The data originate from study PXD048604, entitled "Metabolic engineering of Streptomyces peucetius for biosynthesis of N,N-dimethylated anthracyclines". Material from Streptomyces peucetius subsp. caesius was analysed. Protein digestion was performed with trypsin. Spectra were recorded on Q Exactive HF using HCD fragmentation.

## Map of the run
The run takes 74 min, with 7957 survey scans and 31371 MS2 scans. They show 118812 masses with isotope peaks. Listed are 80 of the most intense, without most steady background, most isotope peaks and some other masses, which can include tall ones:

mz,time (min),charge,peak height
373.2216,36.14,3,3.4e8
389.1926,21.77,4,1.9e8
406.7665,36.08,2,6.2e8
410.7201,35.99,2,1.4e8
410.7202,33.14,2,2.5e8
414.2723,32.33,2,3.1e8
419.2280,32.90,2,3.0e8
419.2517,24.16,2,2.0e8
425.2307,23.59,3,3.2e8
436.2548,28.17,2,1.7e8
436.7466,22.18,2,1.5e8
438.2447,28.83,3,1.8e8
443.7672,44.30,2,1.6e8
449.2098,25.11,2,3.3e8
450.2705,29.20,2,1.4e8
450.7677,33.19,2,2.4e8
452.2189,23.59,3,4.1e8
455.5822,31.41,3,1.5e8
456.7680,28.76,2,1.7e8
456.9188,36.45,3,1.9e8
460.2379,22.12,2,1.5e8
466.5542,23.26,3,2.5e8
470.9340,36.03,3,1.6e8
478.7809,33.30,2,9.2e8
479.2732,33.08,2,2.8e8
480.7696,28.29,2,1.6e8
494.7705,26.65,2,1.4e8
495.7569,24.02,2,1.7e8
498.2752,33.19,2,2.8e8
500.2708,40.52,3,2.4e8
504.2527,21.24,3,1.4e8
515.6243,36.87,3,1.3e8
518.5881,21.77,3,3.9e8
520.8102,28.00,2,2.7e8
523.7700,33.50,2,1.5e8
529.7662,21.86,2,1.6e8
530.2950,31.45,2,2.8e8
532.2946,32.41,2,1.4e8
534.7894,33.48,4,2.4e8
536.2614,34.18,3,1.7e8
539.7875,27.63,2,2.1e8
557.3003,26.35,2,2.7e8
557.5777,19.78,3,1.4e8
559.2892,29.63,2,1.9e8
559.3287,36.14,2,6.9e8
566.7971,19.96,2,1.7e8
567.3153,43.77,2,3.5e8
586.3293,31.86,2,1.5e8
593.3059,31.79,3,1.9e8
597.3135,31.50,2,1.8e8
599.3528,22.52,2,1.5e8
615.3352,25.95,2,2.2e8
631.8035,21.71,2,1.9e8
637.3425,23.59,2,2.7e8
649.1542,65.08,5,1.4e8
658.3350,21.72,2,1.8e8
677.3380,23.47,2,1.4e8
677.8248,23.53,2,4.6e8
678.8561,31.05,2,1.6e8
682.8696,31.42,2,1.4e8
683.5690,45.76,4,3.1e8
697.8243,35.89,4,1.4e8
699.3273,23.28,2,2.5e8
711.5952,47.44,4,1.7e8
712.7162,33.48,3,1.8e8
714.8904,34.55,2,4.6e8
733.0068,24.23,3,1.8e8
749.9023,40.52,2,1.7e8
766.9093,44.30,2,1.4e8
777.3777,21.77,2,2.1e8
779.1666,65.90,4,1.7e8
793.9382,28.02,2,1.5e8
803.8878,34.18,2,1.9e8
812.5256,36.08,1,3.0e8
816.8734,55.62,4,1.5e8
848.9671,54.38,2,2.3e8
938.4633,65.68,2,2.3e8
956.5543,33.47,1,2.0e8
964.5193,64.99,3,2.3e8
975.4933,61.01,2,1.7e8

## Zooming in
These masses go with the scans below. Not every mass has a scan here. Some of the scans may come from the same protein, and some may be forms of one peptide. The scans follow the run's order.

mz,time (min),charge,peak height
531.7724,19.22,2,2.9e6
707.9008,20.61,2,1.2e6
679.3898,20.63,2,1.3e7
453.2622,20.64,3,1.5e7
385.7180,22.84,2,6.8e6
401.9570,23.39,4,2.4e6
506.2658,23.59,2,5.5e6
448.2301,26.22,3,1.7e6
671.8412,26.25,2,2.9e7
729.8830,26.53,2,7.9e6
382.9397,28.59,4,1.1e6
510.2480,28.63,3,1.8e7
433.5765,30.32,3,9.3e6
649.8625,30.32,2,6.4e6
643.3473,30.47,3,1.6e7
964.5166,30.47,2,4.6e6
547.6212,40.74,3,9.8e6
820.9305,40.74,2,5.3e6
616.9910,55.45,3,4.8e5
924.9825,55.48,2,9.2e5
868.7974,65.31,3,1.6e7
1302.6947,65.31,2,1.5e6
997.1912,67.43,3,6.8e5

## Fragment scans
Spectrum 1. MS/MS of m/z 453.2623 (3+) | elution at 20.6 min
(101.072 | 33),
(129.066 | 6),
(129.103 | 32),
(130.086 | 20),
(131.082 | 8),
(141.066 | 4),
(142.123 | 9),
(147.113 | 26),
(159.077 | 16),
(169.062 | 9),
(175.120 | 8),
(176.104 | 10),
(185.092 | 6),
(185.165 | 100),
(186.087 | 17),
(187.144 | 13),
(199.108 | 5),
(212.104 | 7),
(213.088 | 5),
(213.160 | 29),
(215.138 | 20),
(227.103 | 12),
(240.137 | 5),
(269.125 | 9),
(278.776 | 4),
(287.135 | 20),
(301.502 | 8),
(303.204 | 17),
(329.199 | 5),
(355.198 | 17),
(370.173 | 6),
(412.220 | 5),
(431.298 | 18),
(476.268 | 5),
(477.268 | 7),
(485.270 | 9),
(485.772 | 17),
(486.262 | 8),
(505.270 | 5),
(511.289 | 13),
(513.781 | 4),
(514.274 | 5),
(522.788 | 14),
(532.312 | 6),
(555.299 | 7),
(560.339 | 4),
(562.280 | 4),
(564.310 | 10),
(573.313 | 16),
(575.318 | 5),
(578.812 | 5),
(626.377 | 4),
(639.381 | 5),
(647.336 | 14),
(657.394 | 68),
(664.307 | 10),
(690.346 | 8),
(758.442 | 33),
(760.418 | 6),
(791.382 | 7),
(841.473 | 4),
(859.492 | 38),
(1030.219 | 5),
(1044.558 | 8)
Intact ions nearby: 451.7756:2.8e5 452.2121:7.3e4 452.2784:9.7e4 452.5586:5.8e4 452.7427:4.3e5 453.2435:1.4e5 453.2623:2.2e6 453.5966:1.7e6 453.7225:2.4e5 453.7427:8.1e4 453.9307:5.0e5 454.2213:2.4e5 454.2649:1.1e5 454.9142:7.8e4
Best match: VLTGQTTPEKGVK, firm, 99%
Protein: Extracellular solute-binding protein (OGH68_28780, A0ABY6IGM8)
Ions assigned:
147.113  y1+ +K
303.204  y3+ +GV
431.298  y4+ +K
560.339  y5+ +E
657.394  y6+ +P
329.199  y6++
758.442  y7+ +T
859.492  y8+ +T
1044.558  y10+ +GQ
522.788  y10++
573.313  y11++ +T
213.160  b2+ +VL
129.103  y1-H2O+
130.086  y1-NH3+
639.381  y6-H2O+
841.473  y8-H2O+
485.270  y9-H2O++
513.781  y10-H2O++
514.274  y10-NH3++
564.310  y11-H2O++
185.165  a2+
131.082  int. TG-CO
141.066  int. TG-H2O
159.077  int. TG
186.087  int. GQ
187.144  int. LT-CO
199.108  int. TP
215.138  int. LT
227.103  int. PE
269.125  int. TGQ-H2O
287.135  int. TGQ
355.198  int. PEK
412.220  int. PEKG
511.289  int. PEKGV
101.072  immonium Q

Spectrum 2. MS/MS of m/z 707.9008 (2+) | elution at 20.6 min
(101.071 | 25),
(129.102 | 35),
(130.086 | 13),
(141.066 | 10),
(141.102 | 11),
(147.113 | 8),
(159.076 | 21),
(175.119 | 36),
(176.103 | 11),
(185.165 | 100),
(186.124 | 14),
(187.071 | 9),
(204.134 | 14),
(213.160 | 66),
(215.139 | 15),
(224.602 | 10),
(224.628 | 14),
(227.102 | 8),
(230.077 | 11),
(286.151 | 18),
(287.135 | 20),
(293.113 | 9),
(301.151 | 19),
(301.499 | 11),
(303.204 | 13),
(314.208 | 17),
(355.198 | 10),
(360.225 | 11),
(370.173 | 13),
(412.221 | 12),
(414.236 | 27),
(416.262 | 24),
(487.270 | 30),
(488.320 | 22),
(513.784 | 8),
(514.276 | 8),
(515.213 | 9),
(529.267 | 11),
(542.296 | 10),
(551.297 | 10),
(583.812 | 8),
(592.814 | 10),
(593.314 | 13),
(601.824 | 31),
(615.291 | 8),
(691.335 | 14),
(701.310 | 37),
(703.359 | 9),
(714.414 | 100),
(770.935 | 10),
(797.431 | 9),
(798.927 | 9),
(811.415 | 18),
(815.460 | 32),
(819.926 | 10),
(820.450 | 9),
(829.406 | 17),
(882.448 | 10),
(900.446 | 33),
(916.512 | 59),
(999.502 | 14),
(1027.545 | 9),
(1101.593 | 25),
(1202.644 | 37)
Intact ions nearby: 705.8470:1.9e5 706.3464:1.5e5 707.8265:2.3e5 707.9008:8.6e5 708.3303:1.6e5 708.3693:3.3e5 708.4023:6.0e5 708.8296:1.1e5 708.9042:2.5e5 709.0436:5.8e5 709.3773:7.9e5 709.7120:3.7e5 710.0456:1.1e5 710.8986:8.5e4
Relative to scan 1, the neutral mass is about 57.02 Da heavier. The peaks in common include scan 1's b2+, y1+ and y3+. Moved by the same mass: scan 1's y4+ to 488.320, y6+ to 714.414, y7+ to 815.460, y8+ to 916.512, y10+ to 1101.593.
Best match: VLTGQTTPEK[Carbamidomethyl]GVK, tentative, 60%
Protein: Extracellular solute-binding protein (OGH68_28780, A0ABY6IGM8), if the peptide is right
Ions assigned:
147.113  y1+ +K
303.204  y3+ +GV
488.320  y4+ +K[Carbamidomethyl]
714.414  y6+ +PE
815.460  y7+ +T
916.512  y8+ +T
1101.593  y10+ +GQ
551.297  y10++
1202.644  y11+ +T
601.824  y11++
213.160  b2+ +VL
314.208  b3+ +T
129.102  y1-H2O+
130.086  y1-NH3+
1027.545  y9-NH3+
513.784  y9-H2O++
514.276  y9-NH3++
542.296  y10-H2O++
592.814  y11-H2O++
593.314  y11-NH3++
185.165  a2+
141.066  int. TG-H2O
159.076  int. TG
215.139  int. LT
227.102  int. PE
287.135  int. TGQ
412.221  int. PEK[Carbamidomethyl]
101.071  immonium Q

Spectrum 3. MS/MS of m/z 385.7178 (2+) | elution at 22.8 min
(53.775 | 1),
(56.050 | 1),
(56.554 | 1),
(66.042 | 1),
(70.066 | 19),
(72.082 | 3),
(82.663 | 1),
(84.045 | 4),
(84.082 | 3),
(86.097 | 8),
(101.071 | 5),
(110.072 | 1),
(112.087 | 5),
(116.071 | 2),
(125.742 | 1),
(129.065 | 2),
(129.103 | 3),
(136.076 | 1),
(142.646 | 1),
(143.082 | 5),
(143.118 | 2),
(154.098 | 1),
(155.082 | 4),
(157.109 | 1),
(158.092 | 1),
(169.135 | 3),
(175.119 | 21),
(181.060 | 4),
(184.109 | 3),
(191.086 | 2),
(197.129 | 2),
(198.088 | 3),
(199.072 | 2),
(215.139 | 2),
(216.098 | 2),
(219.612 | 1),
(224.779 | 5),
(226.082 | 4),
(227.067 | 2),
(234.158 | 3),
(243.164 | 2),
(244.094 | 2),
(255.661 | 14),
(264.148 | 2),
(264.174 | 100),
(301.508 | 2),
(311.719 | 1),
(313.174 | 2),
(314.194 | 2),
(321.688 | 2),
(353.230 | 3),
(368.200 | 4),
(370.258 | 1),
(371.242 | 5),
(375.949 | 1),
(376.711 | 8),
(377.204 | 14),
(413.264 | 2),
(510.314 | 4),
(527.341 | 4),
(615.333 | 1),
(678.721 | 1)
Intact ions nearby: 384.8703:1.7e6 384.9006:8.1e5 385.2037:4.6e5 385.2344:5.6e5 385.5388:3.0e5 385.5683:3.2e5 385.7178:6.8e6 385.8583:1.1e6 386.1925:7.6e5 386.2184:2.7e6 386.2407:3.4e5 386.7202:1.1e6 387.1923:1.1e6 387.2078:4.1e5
Best match: no confident match

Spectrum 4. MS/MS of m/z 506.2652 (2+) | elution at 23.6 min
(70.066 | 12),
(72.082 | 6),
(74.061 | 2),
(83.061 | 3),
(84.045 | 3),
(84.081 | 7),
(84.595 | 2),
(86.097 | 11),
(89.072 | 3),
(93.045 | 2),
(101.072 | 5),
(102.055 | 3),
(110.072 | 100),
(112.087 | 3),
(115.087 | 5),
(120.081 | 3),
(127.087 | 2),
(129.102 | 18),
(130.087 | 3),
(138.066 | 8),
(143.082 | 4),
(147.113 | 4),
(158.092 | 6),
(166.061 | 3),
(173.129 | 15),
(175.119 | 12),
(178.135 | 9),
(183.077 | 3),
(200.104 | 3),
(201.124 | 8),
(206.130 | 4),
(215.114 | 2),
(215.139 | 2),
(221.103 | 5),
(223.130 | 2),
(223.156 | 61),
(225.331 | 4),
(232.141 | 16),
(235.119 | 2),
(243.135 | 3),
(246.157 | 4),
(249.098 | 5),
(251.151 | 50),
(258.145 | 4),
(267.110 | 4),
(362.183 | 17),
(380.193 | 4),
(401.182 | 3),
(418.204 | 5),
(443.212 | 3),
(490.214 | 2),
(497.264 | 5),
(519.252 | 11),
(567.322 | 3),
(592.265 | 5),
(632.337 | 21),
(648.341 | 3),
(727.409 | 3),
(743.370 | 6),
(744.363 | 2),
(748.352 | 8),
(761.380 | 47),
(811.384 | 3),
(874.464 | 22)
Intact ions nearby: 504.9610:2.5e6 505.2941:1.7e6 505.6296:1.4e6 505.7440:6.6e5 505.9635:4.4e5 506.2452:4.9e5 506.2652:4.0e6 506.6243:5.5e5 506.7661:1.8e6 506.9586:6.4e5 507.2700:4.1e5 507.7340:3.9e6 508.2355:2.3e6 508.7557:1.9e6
Best match: HLELTGEGR, firm, 99%
Protein: Metal-dependent transcriptional regulator (OGH68_15805, A0ABY6I7T7)
Ions assigned:
175.119  y1+ +R
232.141  y2+ +G
418.204  y4+ +GE
519.252  y5+ +T
632.337  y6+ +L
761.380  y7+ +E
874.464  y8+ +L
251.151  b2+ +HL
380.193  b3+ +E
158.092  y1-NH3+
215.114  y2-NH3+
401.182  y4-NH3+
743.370  y7-H2O+
362.183  b3-H2O+
223.156  a2+
497.264  precursor-H2O++
215.139  int. LT
243.135  int. LE
74.061  immonium T
84.045  immonium E-H2O
86.097  immonium L/I
102.055  immonium E
110.072  immonium H
112.087  immonium R-NH3

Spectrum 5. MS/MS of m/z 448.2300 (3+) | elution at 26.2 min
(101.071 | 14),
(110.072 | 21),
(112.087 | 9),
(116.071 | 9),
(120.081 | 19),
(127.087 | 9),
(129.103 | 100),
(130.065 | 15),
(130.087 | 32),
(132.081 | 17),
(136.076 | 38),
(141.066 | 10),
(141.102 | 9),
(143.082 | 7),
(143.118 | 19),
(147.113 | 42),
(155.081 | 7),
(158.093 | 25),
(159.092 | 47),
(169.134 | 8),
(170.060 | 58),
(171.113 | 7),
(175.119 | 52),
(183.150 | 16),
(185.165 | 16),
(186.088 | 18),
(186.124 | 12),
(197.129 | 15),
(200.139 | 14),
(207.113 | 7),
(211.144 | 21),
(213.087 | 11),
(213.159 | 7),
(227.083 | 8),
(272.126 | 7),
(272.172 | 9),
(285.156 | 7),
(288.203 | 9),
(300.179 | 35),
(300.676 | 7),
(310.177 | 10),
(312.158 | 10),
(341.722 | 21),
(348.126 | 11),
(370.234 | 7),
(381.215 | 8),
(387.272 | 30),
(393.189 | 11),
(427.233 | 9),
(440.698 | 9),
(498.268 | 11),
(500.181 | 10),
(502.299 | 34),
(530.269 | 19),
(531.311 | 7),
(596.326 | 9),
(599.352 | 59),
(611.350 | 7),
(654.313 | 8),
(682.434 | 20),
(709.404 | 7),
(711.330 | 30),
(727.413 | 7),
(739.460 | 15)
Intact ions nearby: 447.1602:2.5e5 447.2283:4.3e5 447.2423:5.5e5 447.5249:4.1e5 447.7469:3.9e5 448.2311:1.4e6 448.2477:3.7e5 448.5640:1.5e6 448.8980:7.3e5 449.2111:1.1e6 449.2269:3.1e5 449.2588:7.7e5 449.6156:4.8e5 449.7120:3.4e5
Best match: NAAQSGSGAPDVIR, firm, 99%
Protein: Extracellular solute-binding protein (OGH68_28780, A0ABY6IGM8)
Ions assigned:
175.119  y1+ +R
288.203  y2+ +I
387.272  y3+ +V
502.299  y4+ +D
599.352  y5+ +P
300.179  y5++
727.413  y7+ +GA
186.088  b2+ +NA
709.404  y7-H2O+
427.233  y9-H2O++
158.093  a2+
312.158  int. PDV
101.071  immonium Q
112.087  immonium R-NH3

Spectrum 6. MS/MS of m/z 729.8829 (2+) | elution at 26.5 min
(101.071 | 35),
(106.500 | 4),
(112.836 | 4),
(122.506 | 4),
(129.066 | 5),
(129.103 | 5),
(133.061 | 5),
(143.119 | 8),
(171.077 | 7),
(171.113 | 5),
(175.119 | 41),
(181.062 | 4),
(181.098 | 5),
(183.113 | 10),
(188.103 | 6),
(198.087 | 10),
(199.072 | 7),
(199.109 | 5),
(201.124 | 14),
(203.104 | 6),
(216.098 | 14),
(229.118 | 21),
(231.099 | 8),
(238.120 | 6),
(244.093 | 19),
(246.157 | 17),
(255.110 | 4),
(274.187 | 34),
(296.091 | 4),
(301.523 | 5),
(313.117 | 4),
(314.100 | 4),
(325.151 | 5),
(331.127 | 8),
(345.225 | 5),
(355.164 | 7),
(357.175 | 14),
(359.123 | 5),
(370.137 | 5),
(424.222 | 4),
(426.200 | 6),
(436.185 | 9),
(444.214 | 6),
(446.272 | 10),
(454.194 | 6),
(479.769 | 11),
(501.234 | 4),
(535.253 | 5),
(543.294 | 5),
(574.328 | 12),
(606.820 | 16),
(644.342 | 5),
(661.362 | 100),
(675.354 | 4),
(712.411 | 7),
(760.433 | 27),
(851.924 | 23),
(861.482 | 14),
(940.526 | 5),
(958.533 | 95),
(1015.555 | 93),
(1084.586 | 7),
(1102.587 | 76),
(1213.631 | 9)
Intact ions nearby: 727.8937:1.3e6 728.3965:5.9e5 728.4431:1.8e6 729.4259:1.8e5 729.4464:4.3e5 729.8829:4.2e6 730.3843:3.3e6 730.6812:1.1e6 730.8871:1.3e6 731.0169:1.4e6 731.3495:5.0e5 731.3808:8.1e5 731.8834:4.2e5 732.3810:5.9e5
Best match: LDQSGPTVSQTVAR, firm, 99%
Protein: Metal-dependent transcriptional regulator (OGH68_15805, A0ABY6I7T7)
Ions assigned:
175.119  y1+ +R
246.157  y2+ +A
345.225  y3+ +V
446.272  y4+ +T
574.328  y5+ +Q
661.362  y6+ +S
760.433  y7+ +V
861.482  y8+ +T
958.533  y9+ +P
479.769  y9++
1015.555  y10+ +G
1102.587  y11+ +S
229.118  b2+ +LD
357.175  b3+ +Q
444.214  b4+ +S
501.234  b5+ +G
644.342  y6-NH3+
940.526  y9-H2O+
1084.586  y11-H2O+
1213.631  y12-NH3+
606.820  y12-H2O++
426.200  b4-H2O+
201.124  a2+
143.119  int. VA-CO
171.113  int. VA
181.098  int. PT-H2O
188.103  int. QS-CO
198.087  int. QS-H2O
199.109  int. PT
216.098  int. QS
244.093  int. DQ
313.117  int. DQS-H2O
331.127  int. DQS
101.071  immonium Q

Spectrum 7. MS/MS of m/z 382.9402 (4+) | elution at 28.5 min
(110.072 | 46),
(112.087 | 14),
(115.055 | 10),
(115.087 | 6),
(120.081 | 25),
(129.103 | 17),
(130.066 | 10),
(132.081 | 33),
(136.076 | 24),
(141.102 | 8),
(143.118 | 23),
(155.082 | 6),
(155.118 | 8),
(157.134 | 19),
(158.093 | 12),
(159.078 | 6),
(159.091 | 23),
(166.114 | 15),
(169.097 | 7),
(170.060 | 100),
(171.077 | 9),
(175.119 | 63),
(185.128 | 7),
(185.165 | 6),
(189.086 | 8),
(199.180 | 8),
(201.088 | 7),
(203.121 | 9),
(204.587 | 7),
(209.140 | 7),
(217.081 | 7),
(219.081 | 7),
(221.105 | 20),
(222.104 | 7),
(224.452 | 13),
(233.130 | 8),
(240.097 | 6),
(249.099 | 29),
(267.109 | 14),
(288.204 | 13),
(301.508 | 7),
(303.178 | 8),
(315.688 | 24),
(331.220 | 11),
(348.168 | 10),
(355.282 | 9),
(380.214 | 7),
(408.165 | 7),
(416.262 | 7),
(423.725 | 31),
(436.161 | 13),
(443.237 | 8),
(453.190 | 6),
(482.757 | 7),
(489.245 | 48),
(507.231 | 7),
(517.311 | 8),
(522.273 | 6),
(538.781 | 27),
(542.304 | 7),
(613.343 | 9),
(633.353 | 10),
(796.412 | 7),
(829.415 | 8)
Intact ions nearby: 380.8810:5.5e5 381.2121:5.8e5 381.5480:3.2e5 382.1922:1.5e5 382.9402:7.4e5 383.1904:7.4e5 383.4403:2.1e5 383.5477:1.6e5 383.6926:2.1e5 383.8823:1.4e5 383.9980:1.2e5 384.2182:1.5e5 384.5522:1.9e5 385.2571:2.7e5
Best match: WEHVMSEAVERR, firm, 99%
Protein: Metal-dependent transcriptional regulator (OGH68_15805, A0ABY6I7T7)
Ions assigned:
175.119  y1+ +R
331.220  y2+ +R
166.114  y2++
315.688  y5++ +AVE
380.214  y6++ +E
423.725  y7++ +S
489.245  y8++ +M
538.781  y9++ +V
453.190  b3+ +WEH
158.093  y1-NH3+
443.237  y3-NH3+
542.304  y4-NH3+
613.343  y5-NH3+
829.415  y7-NH3+
110.072  immonium H
112.087  immonium R-NH3
159.091  immonium W

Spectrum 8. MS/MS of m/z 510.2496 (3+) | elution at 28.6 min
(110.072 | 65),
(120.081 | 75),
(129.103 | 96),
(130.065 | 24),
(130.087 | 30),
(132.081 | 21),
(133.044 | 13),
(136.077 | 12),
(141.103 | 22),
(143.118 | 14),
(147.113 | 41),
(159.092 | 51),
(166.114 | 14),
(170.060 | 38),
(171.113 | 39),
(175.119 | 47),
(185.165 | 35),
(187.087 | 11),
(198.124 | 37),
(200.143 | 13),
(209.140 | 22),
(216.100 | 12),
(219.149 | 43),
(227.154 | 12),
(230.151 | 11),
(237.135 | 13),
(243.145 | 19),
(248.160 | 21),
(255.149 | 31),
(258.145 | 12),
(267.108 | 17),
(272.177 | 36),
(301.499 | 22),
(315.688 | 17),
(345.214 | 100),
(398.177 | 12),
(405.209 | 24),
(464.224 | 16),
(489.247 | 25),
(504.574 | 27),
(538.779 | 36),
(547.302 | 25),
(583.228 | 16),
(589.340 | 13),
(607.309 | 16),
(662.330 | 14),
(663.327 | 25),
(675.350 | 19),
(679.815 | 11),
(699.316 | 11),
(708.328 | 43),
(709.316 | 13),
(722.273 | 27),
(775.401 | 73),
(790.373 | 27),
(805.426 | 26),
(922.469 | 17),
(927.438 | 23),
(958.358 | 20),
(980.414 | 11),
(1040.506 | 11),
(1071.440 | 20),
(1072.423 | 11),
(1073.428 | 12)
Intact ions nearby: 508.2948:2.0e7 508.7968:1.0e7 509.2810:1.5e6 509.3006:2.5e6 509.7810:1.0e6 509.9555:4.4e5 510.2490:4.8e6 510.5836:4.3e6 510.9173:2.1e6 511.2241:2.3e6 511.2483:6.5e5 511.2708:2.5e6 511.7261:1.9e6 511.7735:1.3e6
The same neutral mass as scan 7, at another charge and at about the same time. The peaks in common include scan 7's y1+, y2++, y5++, y8++ and y9++.
Best match: WEHVMSEAVERR, firm, 99%
Protein: Metal-dependent transcriptional regulator (OGH68_15805, A0ABY6I7T7)
Ions assigned:
175.119  y1+ +R
166.114  y2++ +R
315.688  y5++ +AVE
489.247  y8++ +MSE
538.779  y9++ +V
607.309  y10++ +H
405.209  y10+++
504.574  precursor-NH3+++
110.072  immonium H
159.092  immonium W

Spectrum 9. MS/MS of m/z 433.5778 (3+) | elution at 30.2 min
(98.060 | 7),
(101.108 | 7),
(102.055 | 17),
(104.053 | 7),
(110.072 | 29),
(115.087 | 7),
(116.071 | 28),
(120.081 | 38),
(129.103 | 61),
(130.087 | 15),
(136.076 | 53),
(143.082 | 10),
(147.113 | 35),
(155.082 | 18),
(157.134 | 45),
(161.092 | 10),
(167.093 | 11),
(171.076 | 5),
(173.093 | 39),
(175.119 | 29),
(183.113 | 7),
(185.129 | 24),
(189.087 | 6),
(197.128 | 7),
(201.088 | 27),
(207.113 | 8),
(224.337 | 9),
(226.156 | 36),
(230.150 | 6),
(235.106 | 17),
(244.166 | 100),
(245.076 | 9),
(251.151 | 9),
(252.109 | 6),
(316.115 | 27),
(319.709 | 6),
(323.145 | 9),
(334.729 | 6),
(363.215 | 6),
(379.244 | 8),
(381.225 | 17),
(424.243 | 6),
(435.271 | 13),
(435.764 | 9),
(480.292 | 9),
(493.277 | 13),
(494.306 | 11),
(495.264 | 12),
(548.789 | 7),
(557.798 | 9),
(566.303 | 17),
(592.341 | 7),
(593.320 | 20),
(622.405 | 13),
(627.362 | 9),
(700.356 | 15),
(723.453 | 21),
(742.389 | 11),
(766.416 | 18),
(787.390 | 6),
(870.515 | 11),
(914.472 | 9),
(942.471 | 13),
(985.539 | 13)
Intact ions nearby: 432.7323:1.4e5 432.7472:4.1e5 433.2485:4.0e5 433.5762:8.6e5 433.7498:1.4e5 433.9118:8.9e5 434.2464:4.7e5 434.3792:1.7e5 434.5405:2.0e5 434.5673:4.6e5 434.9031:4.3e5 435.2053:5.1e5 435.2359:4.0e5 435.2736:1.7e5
Best match: IAEDFTKLHPK, firm, 99%
Protein: Extracellular solute-binding protein (OGH68_28780, A0ABY6IGM8)
Ions assigned:
147.113  y1+ +K
244.166  y2+ +P
381.225  y3+ +H
494.306  y4+ +L
622.405  y5+ +K
723.453  y6+ +T
870.515  y7+ +F
435.764  y7++
985.539  y8+ +D
493.277  y8++
557.798  y9++ +E
593.320  y10++ +A
185.129  b2+ +IA
129.103  y1-H2O+
130.087  y1-NH3+
226.156  y2-H2O+
363.215  y3-H2O+
548.789  y9-H2O++
157.134  a2+
316.115  int. AED
379.244  int. KLH
480.292  int. TKLH
101.108  immonium K
102.055  immonium E
110.072  immonium H
120.081  immonium F

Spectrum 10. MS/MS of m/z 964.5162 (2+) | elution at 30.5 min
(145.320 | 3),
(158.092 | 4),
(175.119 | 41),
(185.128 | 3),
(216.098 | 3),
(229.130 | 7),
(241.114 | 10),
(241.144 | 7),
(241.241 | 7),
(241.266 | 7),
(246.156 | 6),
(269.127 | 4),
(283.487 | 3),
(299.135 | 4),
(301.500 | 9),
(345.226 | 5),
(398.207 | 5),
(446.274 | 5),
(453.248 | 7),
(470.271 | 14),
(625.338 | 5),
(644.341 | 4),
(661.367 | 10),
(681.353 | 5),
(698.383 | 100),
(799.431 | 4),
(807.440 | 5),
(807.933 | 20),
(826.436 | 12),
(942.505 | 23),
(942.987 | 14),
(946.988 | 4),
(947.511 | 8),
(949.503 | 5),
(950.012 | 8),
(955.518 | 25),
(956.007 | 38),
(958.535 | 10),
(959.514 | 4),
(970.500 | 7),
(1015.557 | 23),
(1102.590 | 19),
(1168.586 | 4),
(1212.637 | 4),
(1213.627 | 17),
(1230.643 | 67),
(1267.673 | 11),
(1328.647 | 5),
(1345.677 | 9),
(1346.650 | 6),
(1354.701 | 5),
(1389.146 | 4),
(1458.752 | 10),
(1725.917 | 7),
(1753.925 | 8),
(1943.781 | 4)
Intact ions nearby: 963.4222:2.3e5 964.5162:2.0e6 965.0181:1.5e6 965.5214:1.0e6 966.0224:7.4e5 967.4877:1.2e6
Against scan 6, this peptide measures about 469.27 Da heavier. The peaks in common include scan 6's y1+, y2+, y3+, y4+, y6+, y9+, y10+ and y11+. Shifted by that mass: scan 6's b2+ to 698.383 (b6+ here), b3+ to 826.436 (b7+ here), b5+ to 970.500 (b9+ here).
Best match: IAERLDQSGPTVSQTVAR, firm, 99%
Protein: Metal-dependent transcriptional regulator (OGH68_15805, A0ABY6I7T7)
Ions assigned:
175.119  y1+ +R
246.156  y2+ +A
345.226  y3+ +V
446.274  y4+ +T
661.367  y6+ +SQ
958.535  y9+ +PTV
1015.557  y10+ +G
1102.590  y11+ +S
1230.643  y12+ +Q
1345.677  y13+ +D
1458.752  y14+ +L
807.933  y15++ +R
185.128  b2+ +IA
470.271  b4+ +ER
698.383  b6+ +LD
826.436  b7+ +Q
970.500  b9+ +SG
1168.586  b11+ +PT
1267.673  b12+ +V
1354.701  b13+ +S
1753.925  b17+
158.092  y1-NH3+
229.130  y2-NH3+
644.341  y6-NH3+
1212.637  y12-H2O+
1213.627  y12-NH3+
1328.647  y13-NH3+
799.431  y15-NH3++
1725.917  y16-H2O+
453.248  b4-NH3+
681.353  b6-NH3+
625.338  b12-H2O++
942.505  a9+
955.518  precursor-H2O++
956.007  precursor-NH3++
216.098  int. QS

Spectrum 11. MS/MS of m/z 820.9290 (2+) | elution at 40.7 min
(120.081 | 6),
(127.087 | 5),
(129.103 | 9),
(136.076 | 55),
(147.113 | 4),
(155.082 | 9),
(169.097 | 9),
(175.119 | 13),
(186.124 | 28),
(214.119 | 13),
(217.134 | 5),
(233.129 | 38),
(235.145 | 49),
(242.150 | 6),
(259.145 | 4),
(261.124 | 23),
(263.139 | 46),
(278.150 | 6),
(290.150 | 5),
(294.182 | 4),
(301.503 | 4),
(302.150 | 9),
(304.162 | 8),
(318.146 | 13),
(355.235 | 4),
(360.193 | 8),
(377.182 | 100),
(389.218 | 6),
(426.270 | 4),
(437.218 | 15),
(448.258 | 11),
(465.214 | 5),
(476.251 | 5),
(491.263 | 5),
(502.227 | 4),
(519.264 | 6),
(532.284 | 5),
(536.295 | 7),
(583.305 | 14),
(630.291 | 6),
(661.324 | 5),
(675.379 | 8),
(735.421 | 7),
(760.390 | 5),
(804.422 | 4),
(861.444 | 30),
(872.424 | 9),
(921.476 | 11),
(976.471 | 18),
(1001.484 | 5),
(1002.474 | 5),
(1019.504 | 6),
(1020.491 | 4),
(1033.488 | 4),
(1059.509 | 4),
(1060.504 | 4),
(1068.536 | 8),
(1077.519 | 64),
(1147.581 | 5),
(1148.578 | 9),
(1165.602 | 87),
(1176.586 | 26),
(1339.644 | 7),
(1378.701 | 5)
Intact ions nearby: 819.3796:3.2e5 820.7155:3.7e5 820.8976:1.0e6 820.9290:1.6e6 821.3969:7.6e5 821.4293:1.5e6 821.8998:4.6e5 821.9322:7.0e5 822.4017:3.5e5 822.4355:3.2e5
Best match: YVNVPFGEAQNKFK, firm, 99%
Protein: Extracellular solute-binding protein (OGH68_28780, A0ABY6IGM8)
Ions assigned:
147.113  y1+ +K
294.182  y2+ +F
735.421  y6+
921.476  y8+ +GE
1165.602  y10+ +PF
583.305  y10++
1378.701  y12+ +NV
263.139  b2+ +YV
377.182  b3+ +N
476.251  b4+ +V
129.103  y1-H2O+
1147.581  y10-H2O+
1148.578  y10-NH3+
235.145  a2+
448.258  a4+
186.124  int. VN-CO
214.119  int. VN
302.150  int. PFG
502.227  int. PFGEA
630.291  int. PFGEAQ
120.081  immonium F
136.076  immonium Y

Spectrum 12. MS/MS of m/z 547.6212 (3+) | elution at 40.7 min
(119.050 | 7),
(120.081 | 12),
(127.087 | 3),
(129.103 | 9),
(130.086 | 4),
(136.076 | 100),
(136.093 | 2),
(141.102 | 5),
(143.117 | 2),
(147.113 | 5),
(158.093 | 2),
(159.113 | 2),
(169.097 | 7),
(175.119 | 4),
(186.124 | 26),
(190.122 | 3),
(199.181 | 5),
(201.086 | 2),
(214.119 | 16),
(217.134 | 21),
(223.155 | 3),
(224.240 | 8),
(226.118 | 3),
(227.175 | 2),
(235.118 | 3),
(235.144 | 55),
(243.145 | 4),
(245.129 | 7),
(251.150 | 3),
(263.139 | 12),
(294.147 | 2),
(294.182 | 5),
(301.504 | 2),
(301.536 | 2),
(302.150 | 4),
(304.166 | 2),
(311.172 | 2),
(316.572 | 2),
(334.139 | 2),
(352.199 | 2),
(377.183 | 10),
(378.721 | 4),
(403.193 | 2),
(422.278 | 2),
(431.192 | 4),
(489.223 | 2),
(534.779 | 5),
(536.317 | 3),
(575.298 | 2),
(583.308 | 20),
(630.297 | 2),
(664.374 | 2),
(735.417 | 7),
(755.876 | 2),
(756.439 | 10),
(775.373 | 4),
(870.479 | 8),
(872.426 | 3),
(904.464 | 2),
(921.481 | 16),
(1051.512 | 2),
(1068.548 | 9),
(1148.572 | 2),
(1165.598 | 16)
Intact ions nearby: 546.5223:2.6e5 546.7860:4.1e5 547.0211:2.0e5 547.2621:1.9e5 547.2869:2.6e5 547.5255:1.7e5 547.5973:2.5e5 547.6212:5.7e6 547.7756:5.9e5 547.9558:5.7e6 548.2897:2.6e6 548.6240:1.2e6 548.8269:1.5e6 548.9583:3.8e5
Same neutral mass as scan 11, at another charge and at about the same time. Shared peaks include scan 11's b2+, b3+, y1+, y2+, y6+, y8+, y10+ and y10++.
Best match: YVNVPFGEAQNKFK, firm, 99%
Protein: Extracellular solute-binding protein (OGH68_28780, A0ABY6IGM8)
Ions assigned:
147.113  y1+ +K
294.182  y2+ +F
422.278  y3+ +K
536.317  y4+ +N
664.374  y5+ +Q
735.417  y6+ +A
921.481  y8+ +GE
1068.548  y9+ +F
534.779  y9++
1165.598  y10+ +P
583.308  y10++
263.139  b2+ +YV
377.183  b3+ +N
129.103  y1-H2O+
130.086  y1-NH3+
904.464  y8-NH3+
1051.512  y9-NH3+
1148.572  y10-NH3+
245.129  b2-H2O+
235.144  a2+
186.124  int. VN-CO
201.086  int. EA
214.119  int. VN
243.145  int. NK
302.150  int. PFG
311.172  int. NVP
334.139  int. FGE
431.192  int. PFGE
120.081  immonium F
136.076  immonium Y

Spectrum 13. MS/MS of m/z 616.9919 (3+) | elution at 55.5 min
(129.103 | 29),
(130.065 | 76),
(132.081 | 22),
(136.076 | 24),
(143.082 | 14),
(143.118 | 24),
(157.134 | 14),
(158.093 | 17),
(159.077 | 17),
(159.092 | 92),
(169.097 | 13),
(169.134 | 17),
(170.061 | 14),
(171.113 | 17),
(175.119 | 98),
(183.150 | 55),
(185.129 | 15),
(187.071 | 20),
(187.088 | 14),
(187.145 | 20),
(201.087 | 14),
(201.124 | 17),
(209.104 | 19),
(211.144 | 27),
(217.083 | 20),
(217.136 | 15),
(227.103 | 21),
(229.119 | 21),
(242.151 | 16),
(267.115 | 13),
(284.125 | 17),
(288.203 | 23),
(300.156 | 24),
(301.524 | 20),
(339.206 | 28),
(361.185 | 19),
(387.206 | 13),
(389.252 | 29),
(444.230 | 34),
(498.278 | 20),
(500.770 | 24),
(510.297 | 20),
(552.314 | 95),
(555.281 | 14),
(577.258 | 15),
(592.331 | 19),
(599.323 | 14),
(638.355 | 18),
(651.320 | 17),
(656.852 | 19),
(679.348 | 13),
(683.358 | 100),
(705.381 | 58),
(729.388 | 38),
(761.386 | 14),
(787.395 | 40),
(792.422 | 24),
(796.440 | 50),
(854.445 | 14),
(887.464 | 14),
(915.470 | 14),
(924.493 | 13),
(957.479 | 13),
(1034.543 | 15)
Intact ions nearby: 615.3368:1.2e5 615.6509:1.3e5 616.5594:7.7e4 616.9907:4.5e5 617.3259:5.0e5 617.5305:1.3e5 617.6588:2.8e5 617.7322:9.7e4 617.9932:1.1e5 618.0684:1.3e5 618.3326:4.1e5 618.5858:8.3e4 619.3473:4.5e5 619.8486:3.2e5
Best match: IGEPIQTDAQLMYTLR, firm, 99%
Protein: Metal-dependent transcriptional regulator (OGH68_15805, A0ABY6I7T7)
Ions assigned:
175.119  y1+ +R
288.203  y2+ +L
389.252  y3+ +T
552.314  y4+ +Y
683.358  y5+ +M
796.440  y6+ +L
924.493  y7+ +Q
498.278  y8++ +A
171.113  b2+ +IG
300.156  b3+ +E
510.297  b5+ +PI
638.355  b6+ +Q
158.093  y1-NH3+
143.118  a2+
284.125  int. GEP
339.206  int. PIQ
444.230  int. AQLM
555.281  int. PIQTD
136.076  immonium Y

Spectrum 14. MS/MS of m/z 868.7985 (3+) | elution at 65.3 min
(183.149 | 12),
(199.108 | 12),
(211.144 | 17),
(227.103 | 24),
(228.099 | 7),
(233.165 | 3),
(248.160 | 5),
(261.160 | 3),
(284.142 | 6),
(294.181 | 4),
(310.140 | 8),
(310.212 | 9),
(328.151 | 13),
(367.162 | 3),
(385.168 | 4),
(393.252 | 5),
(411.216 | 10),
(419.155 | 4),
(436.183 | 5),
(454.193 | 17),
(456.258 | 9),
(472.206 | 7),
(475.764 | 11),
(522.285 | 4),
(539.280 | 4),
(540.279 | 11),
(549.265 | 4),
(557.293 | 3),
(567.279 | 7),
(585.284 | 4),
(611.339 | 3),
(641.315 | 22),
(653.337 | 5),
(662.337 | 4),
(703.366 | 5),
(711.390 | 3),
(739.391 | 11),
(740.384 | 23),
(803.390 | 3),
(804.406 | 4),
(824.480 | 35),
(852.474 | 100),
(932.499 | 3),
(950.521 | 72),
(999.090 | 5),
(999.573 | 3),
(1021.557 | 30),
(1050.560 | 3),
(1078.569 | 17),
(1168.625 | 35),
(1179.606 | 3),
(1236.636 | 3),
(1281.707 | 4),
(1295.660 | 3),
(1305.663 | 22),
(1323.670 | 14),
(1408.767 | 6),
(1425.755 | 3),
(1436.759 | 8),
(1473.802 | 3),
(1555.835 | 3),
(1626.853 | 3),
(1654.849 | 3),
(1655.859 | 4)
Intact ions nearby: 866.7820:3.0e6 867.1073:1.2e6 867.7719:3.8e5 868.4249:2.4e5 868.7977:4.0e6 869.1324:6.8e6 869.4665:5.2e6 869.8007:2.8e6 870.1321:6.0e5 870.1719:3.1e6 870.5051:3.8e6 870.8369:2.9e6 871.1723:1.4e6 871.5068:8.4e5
Best match: AVERPWIPETGSLFAPLVTEYTK, firm, 99%
Protein: Extracellular solute-binding protein (OGH68_28780, A0ABY6IGM8)
Ions assigned:
248.160  y2+ +TK
641.315  y5+ +TEY
740.384  y6+ +V
950.521  y8+ +PL
475.764  y8++
1021.557  y9+ +A
1168.625  y10+ +F
1281.707  y11+ +L
1425.755  y13+ +GS
1655.859  y15+ +ET
456.258  b4+
739.391  b6+ +PW
852.474  b7+ +I
1078.569  b9+ +PE
1179.606  b10+ +T
1236.636  b11+ +G
1323.670  b12+ +S
662.337  b12++
1436.759  b13+ +L
1654.849  b15+ +FA
932.499  b8-NH3+
1305.663  b12-H2O+
653.337  b12-H2O++
711.390  a6+
824.480  a7+
1408.767  a13+
183.149  int. IP-CO
199.108  int. PE-CO
211.144  int. IP
227.103  int. PE
233.165  int. LF-CO
261.160  int. LF
284.142  int. PW
310.140  int. PET-H2O
310.212  int. PLV
328.151  int. PET
472.206  int. PETGS
585.284  int. PETGSL
703.366  int. PLVTEY

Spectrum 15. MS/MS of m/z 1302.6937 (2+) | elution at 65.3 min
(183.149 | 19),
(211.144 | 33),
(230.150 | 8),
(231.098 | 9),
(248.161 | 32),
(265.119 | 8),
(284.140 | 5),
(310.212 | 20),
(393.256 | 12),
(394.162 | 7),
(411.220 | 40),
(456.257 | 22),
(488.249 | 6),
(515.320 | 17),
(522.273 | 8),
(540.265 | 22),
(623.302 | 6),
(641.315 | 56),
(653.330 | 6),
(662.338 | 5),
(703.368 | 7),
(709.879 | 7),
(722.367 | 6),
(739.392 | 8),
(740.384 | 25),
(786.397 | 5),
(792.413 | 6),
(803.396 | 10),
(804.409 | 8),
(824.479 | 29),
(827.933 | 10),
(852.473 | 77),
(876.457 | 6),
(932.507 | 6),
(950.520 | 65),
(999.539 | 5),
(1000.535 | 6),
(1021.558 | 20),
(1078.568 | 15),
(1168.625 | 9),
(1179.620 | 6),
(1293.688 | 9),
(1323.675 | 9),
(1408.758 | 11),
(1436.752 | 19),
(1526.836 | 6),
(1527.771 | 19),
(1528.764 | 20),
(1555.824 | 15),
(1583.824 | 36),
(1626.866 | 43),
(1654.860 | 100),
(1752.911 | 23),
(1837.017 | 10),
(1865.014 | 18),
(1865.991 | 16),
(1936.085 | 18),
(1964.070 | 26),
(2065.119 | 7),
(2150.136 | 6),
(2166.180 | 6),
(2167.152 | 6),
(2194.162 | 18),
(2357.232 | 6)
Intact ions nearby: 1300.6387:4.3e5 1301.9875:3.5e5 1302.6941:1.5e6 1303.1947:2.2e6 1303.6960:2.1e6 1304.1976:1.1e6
Same neutral mass as scan 14, in a different charge state and at about the same time. Shared peaks include scan 14's b13+, b15+, y2+, y5+, y6+, y8+, y9+ and y10+.
Best match: AVERPWIPETGSLFAPLVTEYTK, firm, 99%
Protein: Extracellular solute-binding protein (OGH68_28780, A0ABY6IGM8)
Ions assigned:
248.161  y2+ +TK
411.220  y3+ +Y
540.265  y4+ +E
641.315  y5+ +T
740.384  y6+ +V
950.520  y8+ +PL
1021.558  y9+ +A
1168.625  y10+ +F
1752.911  y16+
1865.991  y17+ +I
456.257  b4+
739.392  b6+ +PW
852.473  b7+ +I
1078.568  b9+ +PE
1179.620  b10+ +T
1323.675  b12+ +GS
662.338  b12++
1436.752  b13+ +L
1583.824  b14+ +F
792.413  b14++
1654.860  b15+ +A
827.933  b15++
876.457  b16++ +P
1865.014  b17+ +L
1964.070  b18+ +V
2065.119  b19+ +T
2194.162  b20+ +E
2357.232  b21+ +Y
230.150  y2-H2O+
623.302  y5-H2O+
722.367  b6-NH3+
932.507  b8-NH3+
653.330  b12-H2O++
709.879  b13-H2O++
824.479  a7+
1408.758  a13+
1555.824  a14+
1626.866  a15+
1293.688  precursor-H2O++
183.149  int. IP-CO
211.144  int. IP
231.098  int. ET
265.119  int. YT
284.140  int. PW
310.212  int. PLV
394.162  int. TEY
703.368  int. PLVTEY

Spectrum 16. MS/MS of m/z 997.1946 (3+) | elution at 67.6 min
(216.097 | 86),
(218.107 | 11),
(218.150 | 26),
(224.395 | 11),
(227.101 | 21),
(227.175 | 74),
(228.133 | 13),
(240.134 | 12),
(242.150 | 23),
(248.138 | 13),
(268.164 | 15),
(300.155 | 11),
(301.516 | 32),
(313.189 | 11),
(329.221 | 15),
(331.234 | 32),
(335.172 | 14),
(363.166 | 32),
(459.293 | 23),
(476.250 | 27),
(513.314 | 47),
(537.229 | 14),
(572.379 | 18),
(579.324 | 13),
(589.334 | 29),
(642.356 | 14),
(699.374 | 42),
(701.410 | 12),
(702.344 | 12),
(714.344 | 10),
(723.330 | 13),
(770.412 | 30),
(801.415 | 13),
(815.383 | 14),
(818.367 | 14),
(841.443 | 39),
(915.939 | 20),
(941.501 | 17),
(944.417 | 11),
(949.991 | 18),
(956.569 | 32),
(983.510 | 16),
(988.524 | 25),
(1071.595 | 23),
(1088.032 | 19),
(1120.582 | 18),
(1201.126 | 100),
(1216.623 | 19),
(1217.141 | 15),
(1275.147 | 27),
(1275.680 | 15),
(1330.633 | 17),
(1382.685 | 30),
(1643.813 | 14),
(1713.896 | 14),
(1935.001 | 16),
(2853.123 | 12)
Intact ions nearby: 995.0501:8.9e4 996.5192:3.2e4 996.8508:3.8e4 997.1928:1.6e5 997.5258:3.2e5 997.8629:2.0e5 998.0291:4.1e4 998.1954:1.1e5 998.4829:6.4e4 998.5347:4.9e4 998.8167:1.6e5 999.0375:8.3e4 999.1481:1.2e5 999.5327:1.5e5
Best match: IISQFPEYLEEGQRIDDALAELGALAK, good, 90%
Ions assigned:
218.150  y2+ +AK
331.234  y3+ +L
459.293  y5+ +GA
572.379  y6+ +L
701.410  y7+ +E
956.569  y10+ +ALA
1071.595  y11+ +D
949.991  y18++
1201.126  y22++
227.175  b2+ +II
589.334  b5+ +SQF
242.150  int. LGA
300.155  int. DAL
313.189  int. GALA
363.166  int. SQF
476.250  int. ISQF

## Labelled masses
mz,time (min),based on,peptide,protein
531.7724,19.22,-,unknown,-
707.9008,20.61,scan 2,VLTGQTTPEK[Carbamidomethyl]GVK (uncertain),"Extracellular solute-binding protein (A0ABY6IGM8), if the peptide is right"
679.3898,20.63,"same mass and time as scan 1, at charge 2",VLTGQTTPEKGVK,Extracellular solute-binding protein (A0ABY6IGM8)
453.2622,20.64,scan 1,VLTGQTTPEKGVK,Extracellular solute-binding protein (A0ABY6IGM8)
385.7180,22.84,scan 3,unknown,-
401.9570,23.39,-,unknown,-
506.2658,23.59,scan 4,HLELTGEGR,Metal-dependent transcriptional regulator (A0ABY6I7T7)
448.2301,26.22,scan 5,NAAQSGSGAPDVIR,Extracellular solute-binding protein (A0ABY6IGM8)
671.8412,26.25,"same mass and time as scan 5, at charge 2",NAAQSGSGAPDVIR,Extracellular solute-binding protein (A0ABY6IGM8)
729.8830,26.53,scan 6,LDQSGPTVSQTVAR,Metal-dependent transcriptional regulator (A0ABY6I7T7)
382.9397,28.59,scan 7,WEHVMSEAVERR,Metal-dependent transcriptional regulator (A0ABY6I7T7)
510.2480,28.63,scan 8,WEHVMSEAVERR,Metal-dependent transcriptional regulator (A0ABY6I7T7)
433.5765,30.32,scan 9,IAEDFTKLHPK,Extracellular solute-binding protein (A0ABY6IGM8)
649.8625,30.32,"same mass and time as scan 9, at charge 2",IAEDFTKLHPK,Extracellular solute-binding protein (A0ABY6IGM8)
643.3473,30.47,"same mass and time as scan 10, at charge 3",IAERLDQSGPTVSQTVAR,Metal-dependent transcriptional regulator (A0ABY6I7T7)
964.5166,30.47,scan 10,IAERLDQSGPTVSQTVAR,Metal-dependent transcriptional regulator (A0ABY6I7T7)
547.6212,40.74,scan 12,YVNVPFGEAQNKFK,Extracellular solute-binding protein (A0ABY6IGM8)
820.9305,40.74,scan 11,YVNVPFGEAQNKFK,Extracellular solute-binding protein (A0ABY6IGM8)
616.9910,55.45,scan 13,IGEPIQTDAQLMYTLR,Metal-dependent transcriptional regulator (A0ABY6I7T7)
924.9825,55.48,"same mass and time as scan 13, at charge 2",IGEPIQTDAQLMYTLR,Metal-dependent transcriptional regulator (A0ABY6I7T7)
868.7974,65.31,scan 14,AVERPWIPETGSLFAPLVTEYTK,Extracellular solute-binding protein (A0ABY6IGM8)
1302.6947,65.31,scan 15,AVERPWIPETGSLFAPLVTEYTK,Extracellular solute-binding protein (A0ABY6IGM8)
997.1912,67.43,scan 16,IISQFPEYLEEGQRIDDALAELGALAK,-

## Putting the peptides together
- Scans 1, 5, 9, 11, 12, 14 and 15: 5 peptides of Extracellular solute-binding protein (OGH68_28780, A0ABY6IGM8). These scans cover residues 58-68, 73-100 and 374-409 of its 423 residues. Scan 2 may belong here too.
- Scans 4, 6, 7, 8, 10 and 13: 5 peptides of Metal-dependent transcriptional regulator (OGH68_15805, A0ABY6I7T7). These scans cover residues 30-47, 61-69, 104-115 and 172-187 of its 230 residues.